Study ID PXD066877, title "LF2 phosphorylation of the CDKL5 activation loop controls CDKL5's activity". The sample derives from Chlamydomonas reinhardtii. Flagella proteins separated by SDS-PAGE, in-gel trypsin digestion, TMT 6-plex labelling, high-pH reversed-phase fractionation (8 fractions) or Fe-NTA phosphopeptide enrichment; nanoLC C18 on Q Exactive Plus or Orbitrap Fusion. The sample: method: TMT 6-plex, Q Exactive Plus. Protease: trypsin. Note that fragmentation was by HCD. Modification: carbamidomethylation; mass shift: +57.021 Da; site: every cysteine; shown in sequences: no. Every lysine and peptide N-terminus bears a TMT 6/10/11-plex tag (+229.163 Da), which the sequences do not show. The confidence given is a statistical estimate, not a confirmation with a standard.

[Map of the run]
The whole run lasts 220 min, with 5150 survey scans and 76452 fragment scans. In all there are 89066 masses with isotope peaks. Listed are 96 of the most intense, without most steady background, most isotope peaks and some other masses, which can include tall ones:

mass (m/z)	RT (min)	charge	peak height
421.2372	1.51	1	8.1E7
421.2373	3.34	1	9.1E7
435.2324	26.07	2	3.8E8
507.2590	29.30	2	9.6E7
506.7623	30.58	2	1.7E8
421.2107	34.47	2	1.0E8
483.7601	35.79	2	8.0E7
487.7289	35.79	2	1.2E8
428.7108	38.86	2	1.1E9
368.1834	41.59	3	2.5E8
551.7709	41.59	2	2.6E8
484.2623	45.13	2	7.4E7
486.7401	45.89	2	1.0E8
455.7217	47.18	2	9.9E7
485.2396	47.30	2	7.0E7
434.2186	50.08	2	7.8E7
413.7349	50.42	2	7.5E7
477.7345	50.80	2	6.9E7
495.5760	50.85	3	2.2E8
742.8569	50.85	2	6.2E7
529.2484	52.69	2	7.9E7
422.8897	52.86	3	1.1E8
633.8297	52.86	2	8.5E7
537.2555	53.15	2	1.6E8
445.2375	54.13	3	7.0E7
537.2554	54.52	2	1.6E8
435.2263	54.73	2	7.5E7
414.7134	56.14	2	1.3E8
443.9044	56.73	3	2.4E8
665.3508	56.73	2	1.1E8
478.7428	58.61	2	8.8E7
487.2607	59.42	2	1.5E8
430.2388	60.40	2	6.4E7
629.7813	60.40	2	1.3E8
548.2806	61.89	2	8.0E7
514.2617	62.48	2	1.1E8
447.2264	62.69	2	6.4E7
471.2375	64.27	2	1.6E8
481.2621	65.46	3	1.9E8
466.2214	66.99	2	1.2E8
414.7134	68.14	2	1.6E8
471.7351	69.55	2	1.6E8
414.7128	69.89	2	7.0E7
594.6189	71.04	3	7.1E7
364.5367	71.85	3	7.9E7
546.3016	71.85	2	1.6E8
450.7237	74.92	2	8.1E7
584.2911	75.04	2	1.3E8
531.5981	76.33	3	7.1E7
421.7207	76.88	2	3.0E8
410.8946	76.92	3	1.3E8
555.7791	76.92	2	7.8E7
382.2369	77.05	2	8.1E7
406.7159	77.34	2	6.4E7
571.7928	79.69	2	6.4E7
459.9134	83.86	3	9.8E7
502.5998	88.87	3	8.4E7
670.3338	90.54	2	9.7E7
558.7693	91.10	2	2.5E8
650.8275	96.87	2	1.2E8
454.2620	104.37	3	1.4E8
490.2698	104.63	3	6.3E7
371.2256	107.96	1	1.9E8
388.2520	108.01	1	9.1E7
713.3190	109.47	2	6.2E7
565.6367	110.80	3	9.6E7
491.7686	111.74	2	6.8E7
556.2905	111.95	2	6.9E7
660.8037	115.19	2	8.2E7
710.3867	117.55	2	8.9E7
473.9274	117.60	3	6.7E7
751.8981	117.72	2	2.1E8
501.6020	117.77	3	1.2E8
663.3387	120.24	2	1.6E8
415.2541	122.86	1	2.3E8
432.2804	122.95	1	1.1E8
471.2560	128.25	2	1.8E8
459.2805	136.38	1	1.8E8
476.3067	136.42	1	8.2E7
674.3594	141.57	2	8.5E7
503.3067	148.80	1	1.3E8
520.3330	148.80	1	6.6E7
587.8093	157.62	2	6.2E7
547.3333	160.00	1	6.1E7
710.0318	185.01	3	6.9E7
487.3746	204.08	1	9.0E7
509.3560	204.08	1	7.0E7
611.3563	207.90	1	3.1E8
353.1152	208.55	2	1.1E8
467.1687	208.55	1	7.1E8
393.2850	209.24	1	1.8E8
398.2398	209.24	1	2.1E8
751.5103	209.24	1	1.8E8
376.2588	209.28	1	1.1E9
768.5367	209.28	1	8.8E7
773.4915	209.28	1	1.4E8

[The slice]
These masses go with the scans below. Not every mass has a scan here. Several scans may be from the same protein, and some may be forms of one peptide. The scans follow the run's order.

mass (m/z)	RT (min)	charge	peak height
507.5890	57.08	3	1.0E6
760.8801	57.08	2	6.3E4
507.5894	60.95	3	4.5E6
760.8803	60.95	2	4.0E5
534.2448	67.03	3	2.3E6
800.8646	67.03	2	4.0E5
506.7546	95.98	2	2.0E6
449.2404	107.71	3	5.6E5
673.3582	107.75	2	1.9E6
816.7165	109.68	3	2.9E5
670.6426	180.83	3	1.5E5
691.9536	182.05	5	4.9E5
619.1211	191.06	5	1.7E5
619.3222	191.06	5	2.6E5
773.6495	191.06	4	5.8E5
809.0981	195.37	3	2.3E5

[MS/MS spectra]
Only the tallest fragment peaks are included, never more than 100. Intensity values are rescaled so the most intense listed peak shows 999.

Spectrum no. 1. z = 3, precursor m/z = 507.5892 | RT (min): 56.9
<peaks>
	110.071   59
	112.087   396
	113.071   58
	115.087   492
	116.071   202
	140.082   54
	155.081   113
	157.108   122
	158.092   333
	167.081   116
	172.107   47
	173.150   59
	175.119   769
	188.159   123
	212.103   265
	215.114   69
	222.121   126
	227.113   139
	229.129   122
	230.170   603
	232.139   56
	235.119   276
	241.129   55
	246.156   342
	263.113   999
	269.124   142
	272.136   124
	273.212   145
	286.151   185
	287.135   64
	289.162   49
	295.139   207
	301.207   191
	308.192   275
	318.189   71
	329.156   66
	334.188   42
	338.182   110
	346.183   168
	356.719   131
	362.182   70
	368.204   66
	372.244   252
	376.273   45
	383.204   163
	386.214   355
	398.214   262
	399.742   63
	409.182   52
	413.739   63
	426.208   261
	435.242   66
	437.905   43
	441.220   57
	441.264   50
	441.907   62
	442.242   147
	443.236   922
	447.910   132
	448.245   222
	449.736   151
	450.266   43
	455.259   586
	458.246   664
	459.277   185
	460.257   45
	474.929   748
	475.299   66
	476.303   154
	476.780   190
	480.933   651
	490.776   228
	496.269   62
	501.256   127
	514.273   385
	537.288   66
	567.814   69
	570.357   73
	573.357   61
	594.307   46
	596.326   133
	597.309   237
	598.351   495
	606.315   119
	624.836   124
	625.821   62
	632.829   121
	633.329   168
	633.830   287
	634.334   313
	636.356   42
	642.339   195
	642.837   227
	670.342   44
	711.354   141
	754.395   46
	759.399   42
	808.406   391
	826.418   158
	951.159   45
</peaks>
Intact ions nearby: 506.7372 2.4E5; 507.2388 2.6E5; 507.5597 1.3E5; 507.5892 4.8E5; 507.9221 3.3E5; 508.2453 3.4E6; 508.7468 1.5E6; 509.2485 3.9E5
Proposed sequence: AASRPNT(ph)APGGGR
Conf.: 0.99
From: Calmodulin (CHLRE_01g003524v5, A0A2K3E512)
Fragment annotation: 175.119 (y1+) | 232.139 (y2+) | 289.162 (y3+) | 346.183 (y4+) | 443.236 (y5+) | 222.121 (y5++) | 514.273 (y6+) | 301.207 (b1+) | 372.244 (b2+) | 459.277 (b3+) | 308.192 (b4++) | 356.719 (b5++) | 413.739 (b6++) | 157.108 (y1-H2O+) | 158.092 (y1-NH3+) | 215.114 (y2-NH3+) | 272.136 (y3-NH3+) | 329.156 (y4-NH3+) | 426.208 (y5-NH3+) | 597.309 (y7-H3PO4+) | 711.354 (y8-H3PO4+) | 808.406 (y9-H3PO4+) | 441.264 (b3-H2O+) | 598.351 (b4-NH3+) | 455.259 (b7-H3PO4++) | 490.776 (b8-H3PO4++) | 567.814 (b10-H3PO4++) | 596.326 (b11-H3PO4++) | 624.836 (b12-H3PO4++) | 273.212 (a1+) | 474.929 (parent-H3PO4+++) | 155.081 (PG internal) | 212.103 (PN internal) | 269.124 (PGGG internal) | 368.204 (RPN internal) | 112.087 (immonium R-NH3) | 230.170 (tag ion)

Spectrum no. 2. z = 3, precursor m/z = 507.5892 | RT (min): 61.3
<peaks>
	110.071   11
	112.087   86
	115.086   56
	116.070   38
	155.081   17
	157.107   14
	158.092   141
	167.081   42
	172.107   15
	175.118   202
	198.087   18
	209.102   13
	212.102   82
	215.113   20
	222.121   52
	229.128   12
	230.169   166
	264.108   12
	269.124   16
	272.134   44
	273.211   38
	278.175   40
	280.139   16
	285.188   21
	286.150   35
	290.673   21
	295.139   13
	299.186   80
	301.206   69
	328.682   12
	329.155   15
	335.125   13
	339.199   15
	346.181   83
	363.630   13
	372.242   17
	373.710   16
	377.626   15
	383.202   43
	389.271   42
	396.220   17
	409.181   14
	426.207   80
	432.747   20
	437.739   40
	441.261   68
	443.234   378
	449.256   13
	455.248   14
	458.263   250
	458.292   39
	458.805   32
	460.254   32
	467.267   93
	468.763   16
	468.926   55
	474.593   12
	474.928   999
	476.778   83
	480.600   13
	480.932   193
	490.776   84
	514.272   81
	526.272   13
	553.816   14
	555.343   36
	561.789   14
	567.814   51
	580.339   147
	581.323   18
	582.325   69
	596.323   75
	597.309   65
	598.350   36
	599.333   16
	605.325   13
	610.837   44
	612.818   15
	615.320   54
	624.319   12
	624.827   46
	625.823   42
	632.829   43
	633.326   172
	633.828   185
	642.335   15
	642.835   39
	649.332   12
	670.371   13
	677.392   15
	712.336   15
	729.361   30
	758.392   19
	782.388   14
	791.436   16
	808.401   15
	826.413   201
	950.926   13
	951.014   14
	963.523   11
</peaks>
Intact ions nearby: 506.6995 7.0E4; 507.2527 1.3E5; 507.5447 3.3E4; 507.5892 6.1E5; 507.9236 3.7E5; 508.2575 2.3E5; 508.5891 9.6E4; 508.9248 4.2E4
Same precursor as scan 1, but 4 min later. A modification may sit on another residue here, which would move the fragments between the two sites. Recurring here: that scan's b1+, b2+, y1+, y4+, y5+, y5++ and y6+.
Proposed sequence: AAS(ph)RPNTAPGGGR
Conf.: 0.99
From: Calmodulin (CHLRE_01g003524v5, A0A2K3E512)
Fragment annotation: 175.118 (y1+) | 346.181 (y4+) | 443.234 (y5+) | 222.121 (y5++) | 514.272 (y6+) | 615.320 (y7+) | 729.361 (y8+) | 826.413 (y9+) | 301.206 (b1+) | 372.242 (b2+) | 157.107 (y1-H2O+) | 158.092 (y1-NH3+) | 215.113 (y2-NH3+) | 272.134 (y3-NH3+) | 329.155 (y4-NH3+) | 426.207 (y5-NH3+) | 597.309 (y7-H2O+) | 712.336 (y8-NH3+) | 808.401 (y9-H2O+) | 526.272 (y11-H3PO4++) | 561.789 (y12-H3PO4++) | 441.261 (b3-H3PO4+) | 299.186 (b4-H3PO4++) | 490.776 (b8-H3PO4++) | 567.814 (b10-H3PO4++) | 596.323 (b11-H3PO4++) | 624.827 (b12-H3PO4++) | 273.211 (a1+) | 474.928 (parent-H3PO4+++) | 155.081 (PG internal) | 212.102 (PN internal) | 269.124 (PGGG internal) | 112.087 (immonium R-NH3) | 230.169 (tag ion)

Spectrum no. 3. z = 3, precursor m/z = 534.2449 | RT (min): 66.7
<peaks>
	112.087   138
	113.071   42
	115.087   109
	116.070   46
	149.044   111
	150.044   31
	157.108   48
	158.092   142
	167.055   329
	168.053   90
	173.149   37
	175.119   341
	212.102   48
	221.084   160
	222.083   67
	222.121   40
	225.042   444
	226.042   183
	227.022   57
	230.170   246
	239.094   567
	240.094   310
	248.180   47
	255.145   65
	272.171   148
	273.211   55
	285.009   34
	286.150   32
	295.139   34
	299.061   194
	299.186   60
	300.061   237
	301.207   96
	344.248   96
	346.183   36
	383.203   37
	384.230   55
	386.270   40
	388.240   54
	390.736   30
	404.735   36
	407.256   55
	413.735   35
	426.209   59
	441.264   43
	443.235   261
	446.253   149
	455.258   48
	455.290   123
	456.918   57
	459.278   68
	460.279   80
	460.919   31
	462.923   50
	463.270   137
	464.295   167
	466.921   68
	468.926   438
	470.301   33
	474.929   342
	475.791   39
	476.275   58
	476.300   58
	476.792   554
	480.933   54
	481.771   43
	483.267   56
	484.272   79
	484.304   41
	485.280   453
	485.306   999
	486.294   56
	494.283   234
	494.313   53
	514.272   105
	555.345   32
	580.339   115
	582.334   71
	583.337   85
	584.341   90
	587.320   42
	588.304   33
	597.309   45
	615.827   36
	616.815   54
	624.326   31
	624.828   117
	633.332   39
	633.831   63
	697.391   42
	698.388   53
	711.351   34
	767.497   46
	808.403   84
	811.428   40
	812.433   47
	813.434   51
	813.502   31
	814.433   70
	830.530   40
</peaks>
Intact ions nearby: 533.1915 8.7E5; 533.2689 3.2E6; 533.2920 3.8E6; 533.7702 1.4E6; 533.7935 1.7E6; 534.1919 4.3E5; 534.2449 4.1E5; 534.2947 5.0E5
Compared with scan 1, the neutral mass is about 79.97 Da heavier. Shared peaks include that scan's b1+, y1+, y4+, y5+, y5++ and y6+.
Proposed sequence: AAS(ph)RPNT(ph)APGGGR
Conf.: 0.90
From: Calmodulin (CHLRE_01g003524v5, A0A2K3E512)
Fragment annotation: 175.119 (y1+) | 346.183 (y4+) | 443.235 (y5+) | 222.121 (y5++) | 514.272 (y6+) | 301.207 (b1+) | 157.108 (y1-H2O+) | 158.092 (y1-NH3+) | 426.209 (y5-NH3+) | 597.309 (y7-H3PO4+) | 711.351 (y8-H3PO4+) | 808.403 (y9-H3PO4+) | 441.264 (b3-H3PO4+) | 299.186 (b4-H3PO4++) | 404.735 (b6-H3PO4++) | 273.211 (a1+) | 344.248 (a2+) | 112.087 (immonium R-NH3) | 230.170 (tag ion)

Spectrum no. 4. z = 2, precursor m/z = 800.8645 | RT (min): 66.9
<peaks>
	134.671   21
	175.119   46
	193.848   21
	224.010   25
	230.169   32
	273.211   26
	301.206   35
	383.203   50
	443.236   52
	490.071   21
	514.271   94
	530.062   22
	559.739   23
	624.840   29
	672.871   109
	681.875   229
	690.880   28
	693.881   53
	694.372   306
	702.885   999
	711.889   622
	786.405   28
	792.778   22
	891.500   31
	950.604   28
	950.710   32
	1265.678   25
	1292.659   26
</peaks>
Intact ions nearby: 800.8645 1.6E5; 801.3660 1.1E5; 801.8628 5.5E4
The same neutral mass as scan 3, at another charge and at about the same time. The peaks in common include scan 3's b1+, y1+, y5+ and y6+.
Proposed sequence: AAS(ph)RPNT(ph)APGGGR
Conf.: 0.90
From: Calmodulin (CHLRE_01g003524v5, A0A2K3E512)
Fragment annotation: 175.119 (y1+) | 443.236 (y5+) | 514.271 (y6+) | 301.206 (b1+) | 273.211 (a1+) | 230.169 (tag ion)

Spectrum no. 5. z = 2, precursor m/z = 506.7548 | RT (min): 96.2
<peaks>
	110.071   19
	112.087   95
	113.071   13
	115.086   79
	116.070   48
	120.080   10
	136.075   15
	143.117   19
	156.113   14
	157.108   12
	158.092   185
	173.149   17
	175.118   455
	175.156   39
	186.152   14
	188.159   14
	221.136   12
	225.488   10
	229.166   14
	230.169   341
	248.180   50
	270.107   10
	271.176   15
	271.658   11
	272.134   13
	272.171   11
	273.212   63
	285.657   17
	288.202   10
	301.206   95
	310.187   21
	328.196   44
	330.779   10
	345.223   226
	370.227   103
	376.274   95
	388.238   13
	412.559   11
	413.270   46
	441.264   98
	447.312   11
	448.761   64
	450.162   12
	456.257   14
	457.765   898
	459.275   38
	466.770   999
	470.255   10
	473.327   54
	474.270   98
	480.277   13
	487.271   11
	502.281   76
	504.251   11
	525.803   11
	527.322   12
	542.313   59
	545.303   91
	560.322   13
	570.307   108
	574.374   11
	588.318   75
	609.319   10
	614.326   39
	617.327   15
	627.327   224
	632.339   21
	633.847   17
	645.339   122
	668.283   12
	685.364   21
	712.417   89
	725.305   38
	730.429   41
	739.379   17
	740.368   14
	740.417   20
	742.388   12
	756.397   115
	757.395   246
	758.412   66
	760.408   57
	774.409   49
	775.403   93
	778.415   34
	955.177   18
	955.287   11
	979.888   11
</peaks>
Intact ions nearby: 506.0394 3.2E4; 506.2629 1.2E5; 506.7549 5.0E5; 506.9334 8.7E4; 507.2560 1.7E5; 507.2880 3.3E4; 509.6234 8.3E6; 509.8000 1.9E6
Proposed sequence: AS(ph)AEGLR
Conf.: 0.95
From: PH domain-containing protein (CHLRE_02g119150v5, A0A2K3E3I8)
Fragment annotation: 175.118 (y1+) | 288.202 (y2+) | 345.223 (y3+) | 474.270 (y4+) | 545.303 (y5+) | 301.206 (b1+) | 668.283 (b4+) | 725.305 (b5+) | 157.108 (y1-H2O+) | 158.092 (y1-NH3+) | 271.176 (y2-NH3+) | 328.196 (y3-NH3+) | 456.257 (y4-H2O+) | 614.326 (y6-H3PO4+) | 370.227 (b2-H3PO4+) | 441.264 (b3-H3PO4+) | 570.307 (b4-H3PO4+) | 627.327 (b5-H3PO4+) | 740.417 (b6-H3PO4+) | 273.212 (a1+) | 457.765 (parent-H3PO4++) | 112.087 (immonium R-NH3) | 230.169 (tag ion)

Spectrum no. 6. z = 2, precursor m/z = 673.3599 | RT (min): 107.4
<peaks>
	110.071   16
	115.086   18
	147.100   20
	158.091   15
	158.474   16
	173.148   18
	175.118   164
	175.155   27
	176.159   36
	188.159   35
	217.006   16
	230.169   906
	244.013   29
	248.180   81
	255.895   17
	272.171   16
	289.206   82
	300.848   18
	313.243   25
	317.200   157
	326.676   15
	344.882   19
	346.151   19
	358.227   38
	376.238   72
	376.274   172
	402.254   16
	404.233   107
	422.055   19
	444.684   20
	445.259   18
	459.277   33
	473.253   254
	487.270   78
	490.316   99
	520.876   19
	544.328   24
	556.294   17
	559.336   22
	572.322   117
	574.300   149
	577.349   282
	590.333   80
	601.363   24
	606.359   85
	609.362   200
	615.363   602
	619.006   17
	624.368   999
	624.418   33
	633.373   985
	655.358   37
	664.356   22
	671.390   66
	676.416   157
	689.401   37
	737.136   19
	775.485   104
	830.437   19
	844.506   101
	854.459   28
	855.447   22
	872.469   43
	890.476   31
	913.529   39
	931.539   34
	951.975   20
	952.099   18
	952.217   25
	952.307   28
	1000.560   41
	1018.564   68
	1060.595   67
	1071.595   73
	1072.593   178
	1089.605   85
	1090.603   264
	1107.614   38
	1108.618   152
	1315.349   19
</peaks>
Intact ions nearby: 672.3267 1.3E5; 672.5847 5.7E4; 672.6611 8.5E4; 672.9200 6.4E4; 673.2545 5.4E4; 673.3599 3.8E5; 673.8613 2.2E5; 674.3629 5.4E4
Proposed sequence: SSS(ph)VVSNK
Conf.: 0.99
From: Uncharacterized protein (CHLRE_07g339050v5, A8ITH3)
Fragment annotation: 376.274 (y1+) | 490.316 (y2+) | 577.349 (y3+) | 676.416 (y4+) | 775.485 (y5+) | 317.200 (b1+) | 404.233 (b2+) | 559.336 (y3-H2O+) | 844.506 (y6-H3PO4+) | 931.539 (y7-H3PO4+) | 473.253 (b3-H3PO4+) | 572.322 (b4-H3PO4+) | 671.390 (b5-H3PO4+) | 872.469 (b7-H3PO4+) | 289.206 (a1+) | 376.238 (a2+) | 624.368 (parent-H3PO4++) | 664.356 (parent-H2O++) | 230.169 (tag ion)

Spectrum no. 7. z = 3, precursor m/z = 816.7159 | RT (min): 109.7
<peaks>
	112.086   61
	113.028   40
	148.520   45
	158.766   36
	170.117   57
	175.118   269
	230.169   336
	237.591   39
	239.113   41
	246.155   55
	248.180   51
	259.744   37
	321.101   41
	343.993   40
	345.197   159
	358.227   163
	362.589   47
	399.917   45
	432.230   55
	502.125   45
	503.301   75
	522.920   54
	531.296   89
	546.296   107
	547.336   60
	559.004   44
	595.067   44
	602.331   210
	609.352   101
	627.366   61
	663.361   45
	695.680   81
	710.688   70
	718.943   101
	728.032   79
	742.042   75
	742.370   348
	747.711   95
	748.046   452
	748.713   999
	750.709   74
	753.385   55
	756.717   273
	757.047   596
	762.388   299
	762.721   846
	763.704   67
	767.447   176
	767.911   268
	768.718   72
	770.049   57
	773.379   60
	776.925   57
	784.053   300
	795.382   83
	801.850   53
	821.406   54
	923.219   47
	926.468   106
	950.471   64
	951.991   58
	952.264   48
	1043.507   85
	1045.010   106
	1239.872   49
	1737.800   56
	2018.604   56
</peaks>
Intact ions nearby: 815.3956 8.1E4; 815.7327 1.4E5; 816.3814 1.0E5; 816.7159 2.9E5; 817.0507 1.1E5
Proposed sequence: not identified

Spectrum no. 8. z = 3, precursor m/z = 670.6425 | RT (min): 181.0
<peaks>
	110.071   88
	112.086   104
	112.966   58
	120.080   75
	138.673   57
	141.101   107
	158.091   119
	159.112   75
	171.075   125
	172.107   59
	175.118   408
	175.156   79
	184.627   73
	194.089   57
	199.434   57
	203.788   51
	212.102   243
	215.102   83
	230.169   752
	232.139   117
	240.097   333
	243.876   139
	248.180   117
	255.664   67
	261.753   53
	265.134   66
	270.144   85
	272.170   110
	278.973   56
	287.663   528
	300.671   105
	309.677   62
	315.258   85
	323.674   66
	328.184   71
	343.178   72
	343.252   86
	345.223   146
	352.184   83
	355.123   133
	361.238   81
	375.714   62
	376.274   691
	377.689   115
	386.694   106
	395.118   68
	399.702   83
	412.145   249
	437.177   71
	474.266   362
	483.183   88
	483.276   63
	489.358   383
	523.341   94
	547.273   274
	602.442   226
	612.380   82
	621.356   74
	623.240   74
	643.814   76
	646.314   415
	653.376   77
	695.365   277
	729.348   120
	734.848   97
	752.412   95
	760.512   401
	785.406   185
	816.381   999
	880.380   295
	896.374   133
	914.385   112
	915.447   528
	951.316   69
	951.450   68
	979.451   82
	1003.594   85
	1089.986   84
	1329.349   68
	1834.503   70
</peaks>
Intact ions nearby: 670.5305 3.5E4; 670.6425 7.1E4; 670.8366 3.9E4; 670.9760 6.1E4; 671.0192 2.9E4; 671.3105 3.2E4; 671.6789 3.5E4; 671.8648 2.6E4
Proposed sequence: M(ox)TS(ph)VTSVVSM(ox)GDELGR
Conf.: 0.50
Not ruled out: M(ox)T(ph)SVTSVVSM(ox)GDELGR - 0.40
The site of the modification is ambiguous.
From: Calmodulin (CHLRE_01g003524v5, A0A2K3E512)
Fragment annotation (top candidate): 175.118 (y1+) | 232.139 (y2+) | 345.223 (y3+) | 474.266 (y4+) | 646.314 (y6+) | 880.380 (y8+) | 979.451 (y9+) | 158.091 (y1-NH3+) | 729.348 (y7-CH4SO+) | 816.381 (y8-CH4SO+) | 915.447 (y9-CH4SO+) | 547.273 (b3-H3PO4+) | 914.385 (b6-H2O+) | 112.086 (immonium R-NH3) | 230.169 (tag ion)

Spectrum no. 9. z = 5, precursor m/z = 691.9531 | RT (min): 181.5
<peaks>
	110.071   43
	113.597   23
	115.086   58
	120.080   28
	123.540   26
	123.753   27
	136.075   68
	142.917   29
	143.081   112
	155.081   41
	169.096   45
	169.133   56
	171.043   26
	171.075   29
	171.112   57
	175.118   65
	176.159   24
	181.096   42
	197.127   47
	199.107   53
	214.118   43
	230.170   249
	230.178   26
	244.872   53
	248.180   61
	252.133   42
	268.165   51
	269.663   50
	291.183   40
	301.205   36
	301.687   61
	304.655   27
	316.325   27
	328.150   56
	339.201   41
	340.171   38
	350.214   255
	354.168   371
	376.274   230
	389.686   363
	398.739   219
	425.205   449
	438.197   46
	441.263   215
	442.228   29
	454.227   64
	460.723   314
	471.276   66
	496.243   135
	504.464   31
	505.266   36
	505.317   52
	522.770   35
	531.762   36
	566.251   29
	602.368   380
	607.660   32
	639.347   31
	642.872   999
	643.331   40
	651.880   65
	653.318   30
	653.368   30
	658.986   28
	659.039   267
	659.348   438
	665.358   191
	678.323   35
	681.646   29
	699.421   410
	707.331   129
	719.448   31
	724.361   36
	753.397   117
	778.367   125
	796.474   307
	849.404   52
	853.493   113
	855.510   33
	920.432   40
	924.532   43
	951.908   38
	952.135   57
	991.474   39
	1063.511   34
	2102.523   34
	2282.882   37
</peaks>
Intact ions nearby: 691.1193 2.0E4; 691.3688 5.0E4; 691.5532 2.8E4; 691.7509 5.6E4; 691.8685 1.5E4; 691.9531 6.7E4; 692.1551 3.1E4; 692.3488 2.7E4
Proposed sequence: QAT(ph)PAAAAAAAAPAAATAGGGAEAGAGAEGGGRPAK
Conf.: 0.55
Not ruled out: other - 0.45
From: RRM domain-containing protein (CHLRE_14g633400v5, A0A2K3CZ00), if the peptide is right
Fragment annotation: 376.274 (y1+) | 291.183 (y7+++) | 707.331 (b4+) | 778.367 (b5+) | 849.404 (b6+) | 920.432 (b7+) | 991.474 (b8+) | 230.170 (tag ion)

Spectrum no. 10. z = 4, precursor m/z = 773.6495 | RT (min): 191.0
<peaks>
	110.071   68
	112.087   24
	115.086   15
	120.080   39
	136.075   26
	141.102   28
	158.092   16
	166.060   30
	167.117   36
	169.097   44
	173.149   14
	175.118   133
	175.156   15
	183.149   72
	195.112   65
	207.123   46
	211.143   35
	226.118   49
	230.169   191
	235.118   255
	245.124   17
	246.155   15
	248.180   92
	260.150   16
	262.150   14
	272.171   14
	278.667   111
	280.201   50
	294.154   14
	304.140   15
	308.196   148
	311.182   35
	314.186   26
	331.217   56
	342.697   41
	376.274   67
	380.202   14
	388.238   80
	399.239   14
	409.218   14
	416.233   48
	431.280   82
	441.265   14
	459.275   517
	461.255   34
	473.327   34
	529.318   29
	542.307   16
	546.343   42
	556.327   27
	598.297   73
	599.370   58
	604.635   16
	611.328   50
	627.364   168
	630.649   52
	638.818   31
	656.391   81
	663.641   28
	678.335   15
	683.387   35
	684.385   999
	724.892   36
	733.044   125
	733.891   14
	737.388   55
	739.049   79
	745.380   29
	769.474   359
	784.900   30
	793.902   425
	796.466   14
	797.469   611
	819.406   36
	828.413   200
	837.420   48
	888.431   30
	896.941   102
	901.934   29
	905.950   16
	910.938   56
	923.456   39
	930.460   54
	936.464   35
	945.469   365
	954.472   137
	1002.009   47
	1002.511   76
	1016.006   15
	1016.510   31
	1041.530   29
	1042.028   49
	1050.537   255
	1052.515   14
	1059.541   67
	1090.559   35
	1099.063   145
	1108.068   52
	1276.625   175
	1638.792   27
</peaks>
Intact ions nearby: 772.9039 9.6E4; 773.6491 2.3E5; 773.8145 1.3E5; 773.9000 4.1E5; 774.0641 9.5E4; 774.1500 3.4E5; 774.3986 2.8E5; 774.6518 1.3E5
Proposed sequence: TGAPAGLPPLPHS(ph)PGRPGAGAGENTLFSR
Conf.: 0.99
From: Calmodulin (CHLRE_01g003524v5, A0A2K3E512)
Fragment annotation: 175.118 (y1+) | 262.150 (y2+) | 409.218 (y3+) | 737.388 (y6+) | 923.456 (y8+) | 1276.625 (y13+) | 638.818 (y13++) | 745.380 (y15++) | 793.902 (y16++) | 331.217 (b1+) | 388.238 (b2+) | 459.275 (b3+) | 556.327 (b4+) | 627.364 (b5+) | 684.385 (b6+) | 797.469 (b7+) | 158.092 (y1-NH3+) | 245.124 (y2-NH3+) | 784.900 (y16-H2O++) | 828.413 (y17-H3PO4++) | 896.941 (y18-H3PO4++) | 945.469 (y19-H3PO4++) | 1002.009 (y20-H3PO4++) | 1050.537 (y21-H3PO4++) | 1099.063 (y22-H3PO4++) | 441.265 (b3-H2O+) | 431.280 (a3+) | 599.370 (a5+) | 656.391 (a6+) | 769.474 (a7+) | 141.102 (AP-CO internal) | 167.117 (PP-CO internal) | 169.097 (AP internal) | 183.149 (LP-CO internal) | 195.112 (PP internal) | 207.123 (PH-CO internal) | 211.143 (LP internal) | 226.118 (GAP internal) | 235.118 (PH internal) | 308.196 (LPP internal) | 311.182 (PGR internal) | 542.307 (PPLPH internal) | 110.071 (immonium H) | 112.087 (immonium R-NH3) | 120.080 (immonium F) | 230.169 (tag ion) | 1002.511 (y20-H3PO4++ isotope)

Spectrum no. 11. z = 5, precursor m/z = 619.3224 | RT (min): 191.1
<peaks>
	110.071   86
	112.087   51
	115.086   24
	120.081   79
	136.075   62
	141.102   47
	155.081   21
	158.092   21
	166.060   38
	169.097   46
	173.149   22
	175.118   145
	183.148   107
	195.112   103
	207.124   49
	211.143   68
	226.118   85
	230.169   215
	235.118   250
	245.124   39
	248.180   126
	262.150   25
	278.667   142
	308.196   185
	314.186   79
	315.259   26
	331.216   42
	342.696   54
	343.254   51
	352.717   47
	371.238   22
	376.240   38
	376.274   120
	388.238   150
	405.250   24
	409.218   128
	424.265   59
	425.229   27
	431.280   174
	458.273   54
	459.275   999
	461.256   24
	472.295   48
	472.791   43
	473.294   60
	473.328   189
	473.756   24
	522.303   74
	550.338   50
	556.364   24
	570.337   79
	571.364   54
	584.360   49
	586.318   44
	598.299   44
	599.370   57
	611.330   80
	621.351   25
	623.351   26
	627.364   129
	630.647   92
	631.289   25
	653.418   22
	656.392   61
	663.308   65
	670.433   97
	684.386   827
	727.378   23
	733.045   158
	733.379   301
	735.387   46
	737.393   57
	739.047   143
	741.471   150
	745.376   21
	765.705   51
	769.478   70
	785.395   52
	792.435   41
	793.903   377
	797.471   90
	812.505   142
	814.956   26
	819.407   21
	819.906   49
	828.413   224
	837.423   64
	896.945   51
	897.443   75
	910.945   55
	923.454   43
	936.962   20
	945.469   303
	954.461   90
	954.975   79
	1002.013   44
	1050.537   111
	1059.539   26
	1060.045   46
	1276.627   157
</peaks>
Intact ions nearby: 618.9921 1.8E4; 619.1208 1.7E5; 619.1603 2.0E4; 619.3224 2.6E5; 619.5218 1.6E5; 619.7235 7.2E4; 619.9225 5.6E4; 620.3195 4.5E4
Proposed sequence: TGAPAGLPPLPHS(ph)PGRPGAGAGENTLFSR selected as M+1
Conf.: 0.99
From: Calmodulin (CHLRE_01g003524v5, A0A2K3E512)
Fragment annotation: 175.118 (y1+) | 262.150 (y2+) | 409.218 (y3+) | 522.303 (y4+) | 623.351 (y5+) | 737.393 (y6+) | 923.454 (y8+) | 1276.627 (y13+) | 745.376 (y15++) | 793.903 (y16++) | 663.308 (y19+++) | 765.705 (y22+++) | 331.216 (b1+) | 388.238 (b2+) | 459.275 (b3+) | 627.364 (b5+) | 684.386 (b6+) | 797.471 (b7+) | 158.092 (y1-NH3+) | 245.124 (y2-NH3+) | 785.395 (y16-NH3++) | 828.413 (y17-H3PO4++) | 896.945 (y18-H3PO4++) | 945.469 (y19-H3PO4++) | 1002.013 (y20-H3PO4++) | 1050.537 (y21-H3PO4++) | 431.280 (a3+) | 599.370 (a5+) | 656.392 (a6+) | 769.478 (a7+) | 141.102 (AP-CO internal) | 155.081 (PG internal) | 169.097 (AP internal) | 183.148 (LP-CO internal) | 195.112 (PP internal) | 207.124 (PH-CO internal) | 211.143 (LP internal) | 226.118 (GAP internal) | 235.118 (PH internal) | 308.196 (LPP internal) | 405.250 (PPLP internal) | 110.071 (immonium H) | 112.087 (immonium R-NH3) | 120.081 (immonium F) | 230.169 (tag ion) | 897.443 (y18-H3PO4++ isotope)

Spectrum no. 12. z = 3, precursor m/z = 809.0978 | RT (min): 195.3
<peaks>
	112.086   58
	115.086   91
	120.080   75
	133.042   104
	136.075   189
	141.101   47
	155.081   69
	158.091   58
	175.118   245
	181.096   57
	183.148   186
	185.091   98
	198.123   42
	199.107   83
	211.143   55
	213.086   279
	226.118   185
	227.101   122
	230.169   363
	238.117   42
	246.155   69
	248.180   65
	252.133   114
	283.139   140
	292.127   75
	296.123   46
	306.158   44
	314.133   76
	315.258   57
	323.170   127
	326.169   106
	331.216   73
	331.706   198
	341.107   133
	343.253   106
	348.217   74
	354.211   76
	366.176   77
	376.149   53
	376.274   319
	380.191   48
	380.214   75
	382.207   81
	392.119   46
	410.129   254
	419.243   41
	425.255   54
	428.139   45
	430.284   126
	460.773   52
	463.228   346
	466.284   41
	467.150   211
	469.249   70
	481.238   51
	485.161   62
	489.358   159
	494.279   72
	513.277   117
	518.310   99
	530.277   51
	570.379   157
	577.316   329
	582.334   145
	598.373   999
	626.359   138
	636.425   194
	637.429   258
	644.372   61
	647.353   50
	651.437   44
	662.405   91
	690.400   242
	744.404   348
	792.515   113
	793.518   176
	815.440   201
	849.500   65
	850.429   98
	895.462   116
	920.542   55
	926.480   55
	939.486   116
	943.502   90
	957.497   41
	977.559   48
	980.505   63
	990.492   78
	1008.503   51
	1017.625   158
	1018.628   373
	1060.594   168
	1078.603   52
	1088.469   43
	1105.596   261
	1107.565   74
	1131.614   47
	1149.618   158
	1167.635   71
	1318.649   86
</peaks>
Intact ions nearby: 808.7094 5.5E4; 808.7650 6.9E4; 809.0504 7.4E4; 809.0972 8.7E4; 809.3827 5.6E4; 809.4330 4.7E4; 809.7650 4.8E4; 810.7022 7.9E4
Proposed sequence: ISPAPPGAGTVPIPTDLPT(ph)SAR selected as M+1
Conf.: 0.50
Not ruled out: ISPAPPGAGTVPIPT(ph)DLPTSAR selected as M+1 - 0.20; ISPAPPGAGTVPIPTDLPTS(ph)AR selected as M+1 - 0.15; ISPAPPGAGT(ph)VPIPTDLPTSAR selected as M+1 - 0.15
The site of the modification is ambiguous.
From: Uncharacterized protein (CHLRE_07g339050v5, A8ITH3)
Fragment annotation (top candidate): 175.118 (y1+) | 246.155 (y2+) | 343.253 (b1+) | 430.284 (b2+) | 598.373 (b4+) | 849.500 (b7+) | 920.542 (b8+) | 977.559 (b9+) | 1078.603 (b10+) | 158.091 (y1-NH3+) | 513.277 (y5-H3PO4+) | 626.359 (y6-H3PO4+) | 939.486 (y9-H3PO4+) | 1149.618 (y11-H3PO4+) | 1060.594 (b10-H2O+) | 315.258 (a1+) | 570.379 (a4+) | 226.118 (PGA internal) | 252.133 (PPG internal) | 283.139 (PGAG internal) | 296.123 (PTD-H2O internal) | 314.133 (PTD internal) | 323.170 (APPG internal) | 326.169 (DLP internal) | 380.191 (PPGAG internal) | 481.238 (PPGAGT internal) | 112.086 (immonium R-NH3) | 230.169 (tag ion)

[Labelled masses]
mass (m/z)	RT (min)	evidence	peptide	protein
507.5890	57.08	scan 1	AASRPNT(ph)APGGGR	Calmodulin (A0A2K3E512)
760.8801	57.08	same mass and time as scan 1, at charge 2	AASRPNT(ph)APGGGR	Calmodulin (A0A2K3E512)
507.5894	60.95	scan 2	AAS(ph)RPNTAPGGGR	Calmodulin (A0A2K3E512)
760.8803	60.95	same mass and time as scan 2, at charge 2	AAS(ph)RPNTAPGGGR	Calmodulin (A0A2K3E512)
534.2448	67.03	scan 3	AAS(ph)RPNT(ph)APGGGR	Calmodulin (A0A2K3E512)
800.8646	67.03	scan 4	AAS(ph)RPNT(ph)APGGGR	Calmodulin (A0A2K3E512)
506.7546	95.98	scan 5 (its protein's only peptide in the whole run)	AS(ph)AEGLR	PH domain-containing protein (A0A2K3E3I8) (rests on one peptide)
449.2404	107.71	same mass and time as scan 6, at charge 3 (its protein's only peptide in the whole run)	SSS(ph)VVSNK	Uncharacterized protein (A8ITH3) (rests on one peptide)
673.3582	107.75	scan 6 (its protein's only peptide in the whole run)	SSS(ph)VVSNK	Uncharacterized protein (A8ITH3) (rests on one peptide)
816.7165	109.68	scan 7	not assigned	-
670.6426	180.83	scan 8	M(ox)TS(ph)VTSVVSM(ox)GDELGR (site uncertain)	Calmodulin (A0A2K3E512)
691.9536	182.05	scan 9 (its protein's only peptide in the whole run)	QAT(ph)PAAAAAAAAPAAATAGGGAEAGAGAEGGGRPAK (uncertain)	RRM domain-containing protein (A0A2K3CZ00), if the peptide is right (rests on one peptide)
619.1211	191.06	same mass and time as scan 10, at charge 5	TGAPAGLPPLPHS(ph)PGRPGAGAGENTLFSR	Calmodulin (A0A2K3E512)
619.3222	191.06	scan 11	TGAPAGLPPLPHS(ph)PGRPGAGAGENTLFSR selected as M+1	Calmodulin (A0A2K3E512)
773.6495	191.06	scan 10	TGAPAGLPPLPHS(ph)PGRPGAGAGENTLFSR	Calmodulin (A0A2K3E512)
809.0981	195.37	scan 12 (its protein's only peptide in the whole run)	ISPAPPGAGTVPIPTDLPT(ph)SAR selected as M+1 (site uncertain)	Uncharacterized protein (A8ITH3) (rests on one peptide)

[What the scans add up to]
- Scans 1, 2, 3, 4, 8, 10 and 11: 3 peptides of Calmodulin (CHLRE_01g003524v5, A0A2K3E512). These scans cover residues 456-484, 651-663 and 701-716 of its 733 residues.
- Scans 6 and 12: 2 peptides of Uncharacterized protein (CHLRE_07g339050v5, A8ITH3). These scans cover residues 136-157 and 161-168 of its 312 residues.